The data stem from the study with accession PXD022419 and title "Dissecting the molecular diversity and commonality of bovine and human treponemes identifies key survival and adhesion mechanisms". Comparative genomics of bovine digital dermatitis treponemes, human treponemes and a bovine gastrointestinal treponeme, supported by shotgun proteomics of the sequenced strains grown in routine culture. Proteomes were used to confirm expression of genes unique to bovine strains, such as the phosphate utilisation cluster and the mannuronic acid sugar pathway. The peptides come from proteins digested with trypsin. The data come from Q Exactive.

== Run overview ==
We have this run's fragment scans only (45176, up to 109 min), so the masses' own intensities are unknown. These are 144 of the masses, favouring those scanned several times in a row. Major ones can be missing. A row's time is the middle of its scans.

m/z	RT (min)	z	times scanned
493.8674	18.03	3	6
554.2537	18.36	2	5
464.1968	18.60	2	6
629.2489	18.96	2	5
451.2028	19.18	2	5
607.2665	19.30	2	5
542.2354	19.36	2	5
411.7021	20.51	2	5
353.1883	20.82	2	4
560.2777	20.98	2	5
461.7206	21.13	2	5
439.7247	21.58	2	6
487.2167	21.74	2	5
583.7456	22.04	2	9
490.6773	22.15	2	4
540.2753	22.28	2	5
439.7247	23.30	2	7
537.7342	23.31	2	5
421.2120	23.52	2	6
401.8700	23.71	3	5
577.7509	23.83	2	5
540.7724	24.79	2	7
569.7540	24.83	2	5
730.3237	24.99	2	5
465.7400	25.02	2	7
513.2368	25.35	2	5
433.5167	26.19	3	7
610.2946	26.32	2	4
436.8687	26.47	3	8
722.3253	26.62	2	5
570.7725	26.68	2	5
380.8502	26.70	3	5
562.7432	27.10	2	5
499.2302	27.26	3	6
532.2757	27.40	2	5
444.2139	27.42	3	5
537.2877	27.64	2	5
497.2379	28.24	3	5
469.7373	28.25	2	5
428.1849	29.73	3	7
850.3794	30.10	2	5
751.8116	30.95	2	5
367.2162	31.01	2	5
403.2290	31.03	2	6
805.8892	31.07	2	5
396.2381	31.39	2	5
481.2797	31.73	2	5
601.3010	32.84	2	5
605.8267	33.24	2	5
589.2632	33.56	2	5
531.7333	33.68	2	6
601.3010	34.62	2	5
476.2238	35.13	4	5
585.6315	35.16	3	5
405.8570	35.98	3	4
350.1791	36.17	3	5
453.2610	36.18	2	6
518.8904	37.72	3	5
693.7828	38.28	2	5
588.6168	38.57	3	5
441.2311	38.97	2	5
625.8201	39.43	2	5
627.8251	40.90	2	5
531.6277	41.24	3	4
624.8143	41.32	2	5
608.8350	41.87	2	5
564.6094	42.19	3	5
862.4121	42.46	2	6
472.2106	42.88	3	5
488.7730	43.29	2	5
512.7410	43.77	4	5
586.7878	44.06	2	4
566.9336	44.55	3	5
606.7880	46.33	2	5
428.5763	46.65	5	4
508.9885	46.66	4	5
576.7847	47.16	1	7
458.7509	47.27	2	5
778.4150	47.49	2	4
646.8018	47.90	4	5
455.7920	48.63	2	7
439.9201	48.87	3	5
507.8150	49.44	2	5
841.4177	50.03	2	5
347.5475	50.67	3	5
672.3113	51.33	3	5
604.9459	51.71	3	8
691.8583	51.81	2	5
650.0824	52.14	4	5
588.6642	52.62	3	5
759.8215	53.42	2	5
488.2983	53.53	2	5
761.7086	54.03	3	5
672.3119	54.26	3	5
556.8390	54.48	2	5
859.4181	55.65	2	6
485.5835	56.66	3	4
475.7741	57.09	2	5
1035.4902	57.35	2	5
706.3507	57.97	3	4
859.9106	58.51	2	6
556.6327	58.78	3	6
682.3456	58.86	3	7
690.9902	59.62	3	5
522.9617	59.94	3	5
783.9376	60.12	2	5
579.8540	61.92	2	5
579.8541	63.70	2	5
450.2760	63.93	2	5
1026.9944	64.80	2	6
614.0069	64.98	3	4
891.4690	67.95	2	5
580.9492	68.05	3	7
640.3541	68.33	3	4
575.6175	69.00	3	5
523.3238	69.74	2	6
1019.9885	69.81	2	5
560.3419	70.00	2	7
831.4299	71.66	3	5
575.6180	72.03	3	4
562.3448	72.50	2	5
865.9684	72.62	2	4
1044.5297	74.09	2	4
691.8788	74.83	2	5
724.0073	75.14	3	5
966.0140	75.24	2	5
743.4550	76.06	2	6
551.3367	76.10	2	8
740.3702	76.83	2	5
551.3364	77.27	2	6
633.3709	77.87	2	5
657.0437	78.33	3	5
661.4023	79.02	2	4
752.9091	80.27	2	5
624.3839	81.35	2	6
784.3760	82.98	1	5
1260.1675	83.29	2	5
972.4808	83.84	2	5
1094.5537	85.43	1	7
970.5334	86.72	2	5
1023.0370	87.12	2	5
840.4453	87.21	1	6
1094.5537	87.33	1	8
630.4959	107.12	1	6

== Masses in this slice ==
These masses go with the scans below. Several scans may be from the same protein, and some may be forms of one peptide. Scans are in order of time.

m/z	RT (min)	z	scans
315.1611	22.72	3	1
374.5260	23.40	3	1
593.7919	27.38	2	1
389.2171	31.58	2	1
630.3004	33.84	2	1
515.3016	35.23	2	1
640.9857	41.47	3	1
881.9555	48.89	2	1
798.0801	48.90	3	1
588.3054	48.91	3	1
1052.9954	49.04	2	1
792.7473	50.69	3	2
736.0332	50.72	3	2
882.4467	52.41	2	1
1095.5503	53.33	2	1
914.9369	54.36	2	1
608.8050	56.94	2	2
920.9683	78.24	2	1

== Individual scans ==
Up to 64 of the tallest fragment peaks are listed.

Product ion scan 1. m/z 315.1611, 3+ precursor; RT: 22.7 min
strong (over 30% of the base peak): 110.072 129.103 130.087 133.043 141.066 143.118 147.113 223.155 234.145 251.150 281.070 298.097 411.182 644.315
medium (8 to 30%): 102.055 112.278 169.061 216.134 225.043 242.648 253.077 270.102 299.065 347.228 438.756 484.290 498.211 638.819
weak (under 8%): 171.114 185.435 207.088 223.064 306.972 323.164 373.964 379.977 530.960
Peak assignments: 147.113 = y1 +K | 234.145 = y2 +S | 347.228 = y3 +I | 484.290 = y4 +H | 242.648 = y4 2+ | 644.315 = y5 +C(+57.02) | 129.103 = y1-H2O | 130.087 = y1-NH3 | 216.134 = y2-H2O | 169.061 = b2-H2O | 102.055 = a1 | 411.182 = internal LC(+57.02)H | 498.211 = internal C(+57.02)HIS | 110.072 = imm(H) | 133.043 = imm(C(cam))
Sequences that fit:
#1 EGLC(+57.02)HISK	99%
From: Polyribonucleotide nucleotidyltransferase (pnp, A0AA87NT67, Treponema medium)

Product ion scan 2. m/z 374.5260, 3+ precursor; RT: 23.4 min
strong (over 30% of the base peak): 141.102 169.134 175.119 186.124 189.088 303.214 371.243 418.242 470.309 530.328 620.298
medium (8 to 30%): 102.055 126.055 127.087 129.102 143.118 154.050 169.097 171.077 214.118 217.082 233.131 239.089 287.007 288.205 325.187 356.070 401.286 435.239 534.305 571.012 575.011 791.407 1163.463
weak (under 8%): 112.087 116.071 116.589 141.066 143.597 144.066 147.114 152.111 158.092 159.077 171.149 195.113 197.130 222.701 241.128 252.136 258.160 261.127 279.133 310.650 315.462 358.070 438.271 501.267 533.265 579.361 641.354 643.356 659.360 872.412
Peak assignments: 175.119 = y1 +R | 303.214 = y2 +K | 152.111 = y2 2+ | 418.242 = y3 +D | 533.265 = y4 +D | 620.298 = y5 +S | 310.650 = y5 2+ | 261.127 = b2 +M(+15.99)L | 158.092 = y1-NH3 | 143.597 = y2-NH3 2+ | 197.130 = b2-CH4SO | 325.187 = b4-CH4SO | 438.271 = b5-CH4SO | 233.131 = a2 | 112.087 = imm(R-NH3)
Sequences that fit:
#1 M(+15.99)LAGISDDKR	99%
From: L-lactate permease (TPE_1251, S6A3P1, Treponema pedis)

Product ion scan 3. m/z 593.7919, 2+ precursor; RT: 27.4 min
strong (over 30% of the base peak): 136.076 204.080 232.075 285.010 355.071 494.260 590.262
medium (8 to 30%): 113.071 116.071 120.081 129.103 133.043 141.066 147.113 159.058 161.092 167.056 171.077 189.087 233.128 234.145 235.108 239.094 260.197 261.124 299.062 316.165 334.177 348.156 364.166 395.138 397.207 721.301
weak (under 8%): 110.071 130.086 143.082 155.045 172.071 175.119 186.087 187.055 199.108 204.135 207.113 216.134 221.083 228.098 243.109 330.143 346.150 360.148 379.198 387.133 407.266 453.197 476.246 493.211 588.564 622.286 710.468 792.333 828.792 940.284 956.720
Peak assignments: 147.113 = y1 +K | 234.145 = y2 +S | 397.207 = y3 +Y | 494.260 = y4 +P | 189.087 = b2 +TS | 360.148 = b4 +GN | 129.103 = y1-H2O | 130.086 = y1-NH3 | 216.134 = y2-H2O | 379.198 = y3-H2O | 476.246 = y4-H2O | 171.077 = b2-H2O | 228.098 = b3-H2O | 161.092 = a2 | 243.109 = internal GNA | 330.143 = internal SGNA | 334.177 = internal AYV | 348.156 = internal PYS | 136.076 = imm(Y)
Sequences that fit:
#1 TSGNAYVPYSK	99%
From: Cytidine deaminase (cdd, S5ZPX8, Treponema pedis)
Probably co-isolated: C(+57.02)AYAMPEC(+57.02)GK, 2+, precursor 593.74. Ions: 204.135 = y2 | 232.075 = b2 | 364.166 = y3 | 395.138 = b3 | 493.211 = y4 | 590.262 = y5 | 721.301 = y6 | 792.333 = y7

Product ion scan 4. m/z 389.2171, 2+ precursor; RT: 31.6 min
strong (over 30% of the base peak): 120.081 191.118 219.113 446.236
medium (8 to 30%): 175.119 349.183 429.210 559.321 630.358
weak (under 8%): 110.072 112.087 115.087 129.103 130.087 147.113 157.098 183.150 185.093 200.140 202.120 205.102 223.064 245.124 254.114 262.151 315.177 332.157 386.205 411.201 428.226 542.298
Peak assignments: 175.119 = y1 +R | 262.151 = y2 +S | 349.183 = y3 +S | 446.236 = y4 +P | 559.321 = y5 +L | 630.358 = y6 +A | 219.113 = b2 +FA | 245.124 = y2-NH3 | 332.157 = y3-NH3 | 428.226 = y4-H2O | 429.210 = y4-NH3 | 542.298 = y5-NH3 | 191.118 = a2 | 157.098 = internal PS-CO | 185.093 = internal PS | 112.087 = imm(R-NH3) | 120.081 = imm(F)
Sequences that fit:
#1 FALPSSR	99%
From: ATP-dependent Clp protease proteolytic subunit (clpP, A0AA87NS11, Treponema medium)

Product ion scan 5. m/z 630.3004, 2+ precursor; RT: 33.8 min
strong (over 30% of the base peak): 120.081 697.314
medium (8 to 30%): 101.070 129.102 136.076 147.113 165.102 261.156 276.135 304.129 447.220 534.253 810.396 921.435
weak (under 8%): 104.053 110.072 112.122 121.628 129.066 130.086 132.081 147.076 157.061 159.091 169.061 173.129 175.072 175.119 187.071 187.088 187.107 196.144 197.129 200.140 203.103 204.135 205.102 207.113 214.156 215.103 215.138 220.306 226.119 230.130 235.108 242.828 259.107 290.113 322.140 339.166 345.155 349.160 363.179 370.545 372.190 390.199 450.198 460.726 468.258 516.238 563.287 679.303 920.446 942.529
Peak assignments: 147.113 = y1 +K | 204.135 = y2 +G | 261.156 = y3 +G | 390.199 = y4 +E | 447.220 = y5 +G | 534.253 = y6 +S | 697.314 = y7 +Y | 349.160 = y7 2+ | 810.396 = y8 +I | 175.072 = b2 +SS | 322.140 = b3 +F | 450.198 = b4 +Q | 563.287 = b5 +I | 129.102 = y1-H2O | 130.086 = y1-NH3 | 187.107 = y2-NH3 | 372.190 = y4-H2O | 516.238 = y6-H2O | 679.303 = y7-H2O | 920.446 = y9-H2O | 921.435 = y9-NH3 | 460.726 = y9-H2O 2+ | 157.061 = b2-H2O | 304.129 = b3-H2O | 147.076 = a2 | 169.061 = internal GE-H2O | 187.071 = internal GE | 207.113 = internal SF-CO | 235.108 = internal SF | 276.135 = internal FQ | 101.070 = imm(Q) | 120.081 = imm(F) | 136.076 = imm(Y)
Sequences that fit:
#1 SSFQIYSGEGGK	99%
From: L-lactate permease (TPE_1251, S6A3P1, Treponema pedis)

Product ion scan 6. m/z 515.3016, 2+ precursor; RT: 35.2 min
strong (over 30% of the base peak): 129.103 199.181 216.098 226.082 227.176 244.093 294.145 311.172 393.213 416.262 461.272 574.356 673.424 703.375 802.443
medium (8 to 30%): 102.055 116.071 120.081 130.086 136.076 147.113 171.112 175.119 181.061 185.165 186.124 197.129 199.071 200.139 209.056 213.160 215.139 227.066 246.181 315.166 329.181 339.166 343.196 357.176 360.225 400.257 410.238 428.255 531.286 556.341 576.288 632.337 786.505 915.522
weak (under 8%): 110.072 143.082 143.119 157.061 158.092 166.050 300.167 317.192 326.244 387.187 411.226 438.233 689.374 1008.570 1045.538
Peak assignments: 147.113 = y1 +K | 246.181 = y2 +V | 360.225 = y3 +N | 461.272 = y4 +T | 574.356 = y5 +L | 673.424 = y6 +V | 786.505 = y7 +L | 244.093 = b2 +EN | 357.176 = b3 +L | 129.103 = y1-H2O | 130.086 = y1-NH3 | 343.196 = y3-NH3 | 556.341 = y5-H2O | 226.082 = b2-H2O | 227.066 = b2-NH3 | 339.166 = b3-H2O | 438.233 = b4-H2O | 102.055 = a1 | 216.098 = a2 | 329.181 = a3 | 185.165 = internal LV-CO | 197.129 = internal LT-H2O | 213.160 = internal LV | 215.139 = internal LT | 315.166 = internal TNV
Sequences that fit:
#1 ENLVLTNVK	99%
From: Cytidine deaminase (cdd, S5ZPX8, Treponema pedis)
Probably co-isolated: ILVATDVAAR, 2+, precursor 514.81. Ions: 175.119 = y1 | 227.176 = b2 | 317.192 = y3 | 326.244 = b3 | 416.262 = y4 | 531.286 = y5 | 632.337 = y6 | 703.375 = y7 | 802.443 = y8 | 915.522 = y9

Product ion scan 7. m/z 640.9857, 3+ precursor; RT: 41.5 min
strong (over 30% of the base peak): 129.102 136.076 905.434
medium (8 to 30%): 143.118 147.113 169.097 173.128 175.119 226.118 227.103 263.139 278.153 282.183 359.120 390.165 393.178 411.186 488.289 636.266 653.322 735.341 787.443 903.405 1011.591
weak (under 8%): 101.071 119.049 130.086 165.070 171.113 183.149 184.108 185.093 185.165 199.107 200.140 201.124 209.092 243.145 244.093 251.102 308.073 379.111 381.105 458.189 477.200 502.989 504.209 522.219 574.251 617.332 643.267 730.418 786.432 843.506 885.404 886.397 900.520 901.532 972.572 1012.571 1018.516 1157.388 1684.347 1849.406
Peak assignments: 147.113 = y1 +K | 278.153 = y2 +M | 393.178 = y3 +D | 522.219 = y4 +E | 636.266 = y5 +N | 735.341 = y6 +V | 905.434 = y8 +GL | 1018.516 = y9 +I | 243.145 = b2 +NK | 653.322 = b6 | 903.405 = b8 +YS | 129.102 = y1-H2O | 130.086 = y1-NH3 | 504.209 = y4-H2O | 226.118 = b2-NH3 | 885.404 = b8-H2O | 886.397 = b8-NH3 | 143.118 = internal IG-CO | 171.113 = internal IG | 173.128 = internal SI-CO | 185.093 = internal PS | 199.107 = internal PE-CO | 201.124 = internal SI | 209.092 = internal PE-H2O | 227.103 = internal PE | 244.093 = internal NE | 251.102 = internal YS | 359.120 = internal NED | 390.165 = internal PEY | 411.186 = internal PSPE | 458.189 = internal VNED | 574.251 = internal PSPEY | 136.076 = imm(Y)
Sequences that fit:
#1 NKPSPEYSIGLVNEDMK	99%
From: L-lactate permease (TPE_1251, S6A3P1, Treponema pedis)

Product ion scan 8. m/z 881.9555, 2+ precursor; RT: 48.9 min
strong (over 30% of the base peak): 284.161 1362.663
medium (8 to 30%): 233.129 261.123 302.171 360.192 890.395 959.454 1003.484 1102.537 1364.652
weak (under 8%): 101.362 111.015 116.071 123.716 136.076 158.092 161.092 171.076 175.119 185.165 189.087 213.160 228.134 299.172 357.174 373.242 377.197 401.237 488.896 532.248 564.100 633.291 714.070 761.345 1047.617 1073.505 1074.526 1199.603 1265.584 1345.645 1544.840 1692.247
Peak assignments: 175.119 = y1 +R | 532.248 = y5 | 633.291 = y6 +T | 761.345 = y7 +Q | 890.395 = y8 +E | 1003.484 = y9 +I | 1102.537 = y10 +V | 1362.663 = y12 +PY | 189.087 = b2 +ST | 302.171 = b3 +L | 401.237 = b4 +V | 158.092 = y1-NH3 | 1345.645 = y12-NH3 | 171.076 = b2-H2O | 284.161 = b3-H2O | 161.092 = a2 | 373.242 = a4 | 185.165 = internal LV-CO | 213.160 = internal LV | 233.129 = internal PY-CO | 261.123 = internal PY | 360.192 = internal VPY | 136.076 = imm(Y)
Sequences that fit:
#1 STLVPYVIEQTGNGER	99%
From: a variant or close relative of ATP-dependent Clp protease proteolytic subunit (clpP, A0AA87NS11, Treponema medium)

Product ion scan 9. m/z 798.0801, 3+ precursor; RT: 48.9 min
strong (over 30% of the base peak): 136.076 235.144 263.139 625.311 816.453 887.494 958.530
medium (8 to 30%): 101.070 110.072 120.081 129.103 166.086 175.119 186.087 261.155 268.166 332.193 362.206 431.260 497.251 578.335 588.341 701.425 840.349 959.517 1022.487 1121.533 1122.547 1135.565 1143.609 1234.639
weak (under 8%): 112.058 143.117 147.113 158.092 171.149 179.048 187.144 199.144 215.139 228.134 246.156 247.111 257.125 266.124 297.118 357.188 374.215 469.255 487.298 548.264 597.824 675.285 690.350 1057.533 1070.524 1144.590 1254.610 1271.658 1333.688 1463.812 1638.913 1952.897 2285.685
Peak assignments: 175.119 = y1 +R | 246.156 = y2 +A | 374.215 = y3 +Q | 487.298 = y4 +I | 588.341 = y5 +T | 701.425 = y6 +I | 816.453 = y7 +D | 887.494 = y8 +A | 958.530 = y9 +A | 1143.609 = y11 +GQ | 1271.658 = y12 +Q | 247.111 = b2 +VM(+15.99) | 497.251 = b4 +IH | 625.311 = b5 +Q | 1022.487 = b9 | 158.092 = y1-NH3 | 357.188 = y3-NH3 | 469.255 = a4 | 257.125 = internal GQA | 101.070 = imm(Q) | 110.072 = imm(H)
Sequences that fit:
#1 VM(+15.99)IHQPWGGVQGQAADITIQAR	99%
From: a variant or close relative of ATP-dependent Clp protease proteolytic subunit (clpP, A0AA87NS11, Treponema medium)

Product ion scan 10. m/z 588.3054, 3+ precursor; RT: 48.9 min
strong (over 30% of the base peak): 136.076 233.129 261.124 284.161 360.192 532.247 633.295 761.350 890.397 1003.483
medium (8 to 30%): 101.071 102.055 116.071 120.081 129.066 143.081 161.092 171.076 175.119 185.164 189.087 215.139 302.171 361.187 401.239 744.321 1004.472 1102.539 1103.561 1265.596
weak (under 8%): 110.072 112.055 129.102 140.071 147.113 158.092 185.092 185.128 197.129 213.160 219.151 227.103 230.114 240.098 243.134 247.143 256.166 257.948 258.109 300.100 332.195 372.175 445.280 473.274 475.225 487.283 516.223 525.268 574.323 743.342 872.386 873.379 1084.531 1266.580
The same neutral mass as scan 8, at another charge and at about the same time. Recurring here: that scan's b4, y1, y5, y6, y7, y8, y9 and y10.
Peak assignments: 175.119 = y1 +R | 361.187 = y3 +GE | 475.225 = y4 +N | 532.247 = y5 +G | 633.295 = y6 +T | 761.350 = y7 +Q | 890.397 = y8 +E | 1003.483 = y9 +I | 1102.539 = y10 +V | 1265.596 = y11 +Y | 189.087 = b2 +ST | 302.171 = b3 +L | 401.239 = b4 +V | 158.092 = y1-NH3 | 743.342 = y7-H2O | 744.321 = y7-NH3 | 372.175 = y7-H2O 2+ | 872.386 = y8-H2O | 873.379 = y8-NH3 | 1084.531 = y10-H2O | 171.076 = b2-H2O | 284.161 = b3-H2O | 161.092 = a2 | 185.164 = internal LV-CO | 197.129 = internal VP | 213.160 = internal LV | 215.139 = internal TL | 230.114 = internal QT | 233.129 = internal PY-CO | 240.098 = internal EQ-H2O | 243.134 = internal IE | 258.109 = internal EQ | 261.124 = internal PY | 360.192 = internal VPY | 473.274 = internal LVPY | 101.071 = imm(Q) | 102.055 = imm(E) | 136.076 = imm(Y)
Sequences that fit:
#1 STLVPYVIEQTGNGER	99%
From: a variant or close relative of ATP-dependent Clp protease proteolytic subunit (clpP, A0AA87NS11, Treponema medium)

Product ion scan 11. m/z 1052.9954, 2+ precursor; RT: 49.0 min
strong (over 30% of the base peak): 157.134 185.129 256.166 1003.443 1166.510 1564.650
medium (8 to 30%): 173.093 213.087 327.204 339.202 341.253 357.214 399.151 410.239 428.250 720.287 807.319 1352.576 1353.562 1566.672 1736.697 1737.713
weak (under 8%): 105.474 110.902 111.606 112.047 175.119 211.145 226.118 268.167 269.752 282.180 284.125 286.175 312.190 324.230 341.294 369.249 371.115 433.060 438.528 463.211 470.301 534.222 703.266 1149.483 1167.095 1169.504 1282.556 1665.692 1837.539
Peak assignments: 175.119 = y1 +R | 463.211 = y4 +GAC(+57.02) | 720.287 = y6 +PC(+57.02) | 807.319 = y7 +S | 1003.443 = y9 +PV | 1166.510 = y10 +Y | 1352.576 = y12 +AD | 1564.650 = y14 +PD | 1665.692 = y15 +T | 185.129 = b2 +AL | 256.166 = b3 +A | 369.249 = b4 +I | 703.266 = y6-NH3 | 1149.483 = y10-NH3 | 157.134 = a2 | 341.253 = a4 | 173.093 = internal AT | 213.087 = internal PD | 268.167 = internal IAT-H2O | 284.125 = internal PDA | 286.175 = internal IAT | 357.214 = internal AIAT | 399.151 = internal PDAD
Sequences that fit:
#1 ALAIATPDADYPVSPC(+57.02)GAC(+57.02)R	99%
From: Cytidine deaminase (cdd, S5ZPX8, Treponema pedis)

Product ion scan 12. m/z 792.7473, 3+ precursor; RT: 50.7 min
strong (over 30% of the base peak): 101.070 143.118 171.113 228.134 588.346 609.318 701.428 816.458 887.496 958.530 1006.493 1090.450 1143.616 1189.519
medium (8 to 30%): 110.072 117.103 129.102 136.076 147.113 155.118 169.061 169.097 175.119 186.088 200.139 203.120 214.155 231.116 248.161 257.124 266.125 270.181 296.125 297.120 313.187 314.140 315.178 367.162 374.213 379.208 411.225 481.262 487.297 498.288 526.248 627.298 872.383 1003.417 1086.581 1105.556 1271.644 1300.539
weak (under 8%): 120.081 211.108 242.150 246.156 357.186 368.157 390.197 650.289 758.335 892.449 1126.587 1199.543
Compared with scan 9, the neutral mass is about 16.00 Da lighter. Shared peaks include that scan's y3, y4, y5, y6, y7, y8, y9 and y11. Moved by the same mass: scan 9's b2 to 231.116, b4 to 481.262, b5 to 609.318, b9 to 1006.493.
Peak assignments: 175.119 = y1 +R | 246.156 = y2 +A | 374.213 = y3 +Q | 487.297 = y4 +I | 588.346 = y5 +T | 701.428 = y6 +I | 816.458 = y7 +D | 887.496 = y8 +A | 958.530 = y9 +A | 1086.581 = y10 +Q | 1143.616 = y11 +G | 231.116 = b2 +VM | 481.262 = b4 +IH | 609.318 = b5 +Q | 892.449 = b7 +PW | 1006.493 = b9 +GG | 1105.556 = b10 +V | 357.186 = y3-NH3 | 1126.587 = y11-NH3 | 203.120 = a2 | 186.088 = internal QG | 200.139 = internal VQ-CO | 214.155 = internal IQ-CO | 228.134 = internal VQ | 242.150 = internal IQ | 257.124 = internal GQA | 266.125 = internal HQ | 313.187 = internal IQA | 379.208 = internal IHQ | 101.070 = imm(Q) | 110.072 = imm(H)
Sequences that fit:
#1 VMIHQPWGGVQGQAADITIQAR	99%
From: a variant or close relative of ATP-dependent Clp protease proteolytic subunit (clpP, A0AA87NS11, Treponema medium)

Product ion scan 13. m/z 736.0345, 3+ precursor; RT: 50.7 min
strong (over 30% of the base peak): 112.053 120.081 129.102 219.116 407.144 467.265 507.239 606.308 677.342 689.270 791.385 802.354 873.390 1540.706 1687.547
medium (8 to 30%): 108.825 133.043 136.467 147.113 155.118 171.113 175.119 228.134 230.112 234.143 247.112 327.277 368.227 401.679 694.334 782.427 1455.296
Peak assignments: 147.113 = y1 +K | 234.143 = y2 +S | 507.239 = y5 +GSE | 606.308 = y6 +V | 677.342 = y7 +A | 791.385 = y8 +N | 247.112 = b2 +M(+15.99)V | 407.144 = b3 +C(+57.02) | 689.270 = b6 +PQG | 802.354 = b7 +I | 873.390 = b8 +A | 129.102 = y1-H2O | 219.116 = a2 | 171.113 = internal GI | 228.134 = internal IN | 133.043 = imm(C(cam))
Sequences that fit:
#1 M(+15.99)VC(+57.02)PQGIAIGTSAINAVGSESK	99%
From: L-lactate permease (TPE_1251, S6A3P1, Treponema pedis)

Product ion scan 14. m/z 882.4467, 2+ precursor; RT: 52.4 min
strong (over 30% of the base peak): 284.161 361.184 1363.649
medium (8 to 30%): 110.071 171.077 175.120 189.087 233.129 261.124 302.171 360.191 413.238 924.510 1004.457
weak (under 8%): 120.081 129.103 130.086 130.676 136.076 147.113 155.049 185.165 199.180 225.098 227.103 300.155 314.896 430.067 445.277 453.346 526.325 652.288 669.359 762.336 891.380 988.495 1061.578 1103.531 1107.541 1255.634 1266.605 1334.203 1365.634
Relative to scan 8, the neutral mass is about 0.98 Da heavier. Recurring here: scan 8's b2, b3 and y1. Moved by the same mass: that scan's y7 to 762.336, y8 to 891.380, y9 to 1004.457, y10 to 1103.531, y12 to 1363.649.
Peak assignments: 175.120 = y1 +R | 361.184 = y3 +GE | 762.336 = y7 | 891.380 = y8 +E | 1004.457 = y9 +I | 1103.531 = y10 +V | 1266.605 = y11 +Y | 1363.649 = y12 +P | 189.087 = b2 +ST | 302.171 = b3 +L | 171.077 = b2-H2O | 284.161 = b3-H2O | 233.129 = internal PY-CO | 261.124 = internal PY | 360.191 = internal VPY | 136.076 = imm(Y)
Sequences that fit:
#1 STLVPYVIEQTGN(+0.98)GER	99%
From: a variant or close relative of ATP-dependent Clp protease proteolytic subunit (clpP, A0AA87NS11, Treponema medium)

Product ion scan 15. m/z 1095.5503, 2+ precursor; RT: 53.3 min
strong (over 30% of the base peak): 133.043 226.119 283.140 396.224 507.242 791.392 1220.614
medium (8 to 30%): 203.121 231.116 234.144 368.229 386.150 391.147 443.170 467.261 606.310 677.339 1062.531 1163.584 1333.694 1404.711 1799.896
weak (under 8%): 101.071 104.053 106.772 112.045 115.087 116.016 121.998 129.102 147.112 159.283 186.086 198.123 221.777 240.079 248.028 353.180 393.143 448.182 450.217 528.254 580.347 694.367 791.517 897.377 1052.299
Relative to scan 13, the neutral mass is about 16.00 Da lighter. Shared peaks include scan 13's y1, y2, y5, y6, y7 and y8. Shifted by that mass: that scan's b2 to 231.116, b3 to 391.147.
Peak assignments: 147.112 = y1 +K | 234.144 = y2 +S | 450.217 = y4 +SE | 507.242 = y5 +G | 606.310 = y6 +V | 677.339 = y7 +A | 791.392 = y8 +N | 1062.531 = y11 +SAI | 1163.584 = y12 +T | 1220.614 = y13 +G | 1333.694 = y14 +I | 1404.711 = y15 +A | 231.116 = b2 +MV | 391.147 = b3 +C(+57.02) | 129.102 = y1-H2O | 694.367 = y15-NH3 2+ | 203.121 = a2 | 186.086 = internal QG | 198.123 = internal PQ-CO | 226.119 = internal PQ | 283.140 = internal PQG | 386.150 = internal C(+57.02)PQ | 396.224 = internal PQGI | 443.170 = internal C(+57.02)PQG | 467.261 = internal PQGIA | 580.347 = internal PQGIAI | 101.071 = imm(Q) | 104.053 = imm(M) | 133.043 = imm(C(cam))
Sequences that fit:
#1 MVC(+57.02)PQGIAIGTSAINAVGSESK	99%
From: L-lactate permease (TPE_1251, S6A3P1, Treponema pedis)

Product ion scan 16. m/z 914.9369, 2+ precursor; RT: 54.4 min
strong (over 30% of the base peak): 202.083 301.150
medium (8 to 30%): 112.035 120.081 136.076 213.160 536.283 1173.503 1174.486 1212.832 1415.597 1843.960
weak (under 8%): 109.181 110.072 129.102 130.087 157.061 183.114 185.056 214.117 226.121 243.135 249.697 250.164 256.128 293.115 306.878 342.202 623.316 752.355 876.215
Peak assignments: 536.283 = y4 | 623.316 = y5 +S | 752.355 = y6 +E | 1173.503 = y9 +YEE | 202.083 = b2 +SN | 301.150 = b3 +V | 129.102 = y1-H2O | 130.087 = y1-NH3 | 185.056 = b2-NH3 | 213.160 = internal VL | 214.117 = internal NV | 243.135 = internal LE | 293.115 = internal YE | 342.202 = internal VLE | 120.081 = imm(F) | 136.076 = imm(Y)
Sequences that fit:
#1 SNVLEIYEEESFQNK	90%
From: Thymidylate kinase (tmk, S6A7X3, Treponema pedis)

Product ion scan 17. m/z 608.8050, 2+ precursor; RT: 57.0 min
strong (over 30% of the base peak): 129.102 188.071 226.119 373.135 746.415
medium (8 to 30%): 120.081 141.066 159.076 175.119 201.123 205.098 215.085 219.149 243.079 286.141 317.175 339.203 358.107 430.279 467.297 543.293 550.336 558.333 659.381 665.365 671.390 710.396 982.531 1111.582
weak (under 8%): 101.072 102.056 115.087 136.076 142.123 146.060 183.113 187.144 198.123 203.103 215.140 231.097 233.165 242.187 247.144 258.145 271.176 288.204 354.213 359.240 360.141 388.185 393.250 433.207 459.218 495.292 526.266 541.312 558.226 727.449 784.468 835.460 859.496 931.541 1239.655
Peak assignments: 175.119 = y1 +R | 288.204 = y2 +I | 359.240 = y3 +A | 430.279 = y4 +A | 558.333 = y5 +Q | 659.381 = y6 +T | 746.415 = y7 +S | 859.496 = y8 +I | 243.079 = b2 +C(+39.99)V | 358.107 = b3 +D | 558.226 = b5 +IS | 271.176 = y2-NH3 | 541.312 = y5-NH3 | 215.085 = a2 | 388.185 = internal STQA | 101.072 = imm(Q)
Sequences that fit:
#1 C(+39.99)VDISTQAAIR	35%
#2 C(+39.99)VDISTQAALR	35%
#3 something else	30%
Leucine and isoleucine cannot be told apart here.
From: Putative K(+)-stimulated pyrophosphate-energized sodium pump (hppA, A0AA87NN75, Treponema medium), if the peptide is right

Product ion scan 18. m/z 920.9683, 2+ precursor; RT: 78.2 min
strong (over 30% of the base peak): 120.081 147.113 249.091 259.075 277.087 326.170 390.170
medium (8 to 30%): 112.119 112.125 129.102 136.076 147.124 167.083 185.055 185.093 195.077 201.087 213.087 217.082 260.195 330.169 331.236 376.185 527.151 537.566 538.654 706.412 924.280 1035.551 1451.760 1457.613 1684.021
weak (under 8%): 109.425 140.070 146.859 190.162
Peak assignments: 147.113 = y1 +K | 260.195 = y2 +L | 331.236 = y3 +A | 706.412 = y6 +FDI | 1451.760 = y13 | 277.087 = b2 +M(+15.99)E | 390.170 = b3 +I | 129.102 = y1-H2O | 213.087 = b2-CH4SO | 259.075 = b2-H2O | 326.170 = b3-CH4SO | 249.091 = a2 | 217.082 = internal SE | 376.185 = internal DLF | 120.081 = imm(F)
Sequences that fit:
#1 M(+15.99)EISSELTDLFDIALK	90%
From: Cytidine deaminase (cdd, S5ZPX8, Treponema pedis)

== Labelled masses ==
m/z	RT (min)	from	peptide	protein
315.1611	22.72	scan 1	EGLC(+57.02)HISK	pnp
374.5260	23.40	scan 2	M(+15.99)LAGISDDKR	L-lactate permease (S6A3P1)
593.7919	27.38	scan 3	TSGNAYVPYSK	cdd
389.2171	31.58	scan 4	FALPSSR	clpP
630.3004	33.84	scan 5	SSFQIYSGEGGK	L-lactate permease (S6A3P1)
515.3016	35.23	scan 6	ENLVLTNVK	cdd
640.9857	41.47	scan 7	NKPSPEYSIGLVNEDMK	L-lactate permease (S6A3P1)
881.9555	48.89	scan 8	STLVPYVIEQTGNGER	a variant or close relative of clpP
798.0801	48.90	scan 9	VM(+15.99)IHQPWGGVQGQAADITIQAR	a variant or close relative of clpP
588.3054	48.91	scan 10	STLVPYVIEQTGNGER	a variant or close relative of clpP
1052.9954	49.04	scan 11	ALAIATPDADYPVSPC(+57.02)GAC(+57.02)R	cdd
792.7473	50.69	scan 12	VMIHQPWGGVQGQAADITIQAR	a variant or close relative of clpP
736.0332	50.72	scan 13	M(+15.99)VC(+57.02)PQGIAIGTSAINAVGSESK	L-lactate permease (S6A3P1)
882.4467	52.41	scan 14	STLVPYVIEQTGN(+0.98)GER	a variant or close relative of clpP
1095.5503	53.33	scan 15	MVC(+57.02)PQGIAIGTSAINAVGSESK	L-lactate permease (S6A3P1)
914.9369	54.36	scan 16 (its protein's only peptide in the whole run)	SNVLEIYEEESFQNK	tmk (rests on one peptide)
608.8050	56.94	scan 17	C(+39.99)VDISTQAAIR (only a guess)	hppA, if the peptide is right
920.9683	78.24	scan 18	M(+15.99)EISSELTDLFDIALK	cdd

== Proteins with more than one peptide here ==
- Scans 2, 5, 7, 13 and 15: 4 peptides of L-lactate permease (TPE_1251, S6A3P1, Treponema pedis). These scans cover residues 45-54, 211-227, 268-279 and 416-437 of its 465 residues.
- Scans 3, 6, 11 and 18: 4 peptides of Cytidine deaminase (cdd, S5ZPX8, Treponema pedis). These scans cover residues 1-27, 76-95 and 115-123 of its 136 residues.
- Scans 4, 8, 9, 10, 12 and 14: 3 peptides of ATP-dependent Clp protease proteolytic subunit (clpP, A0AA87NS11, Treponema medium) or of its close relatives.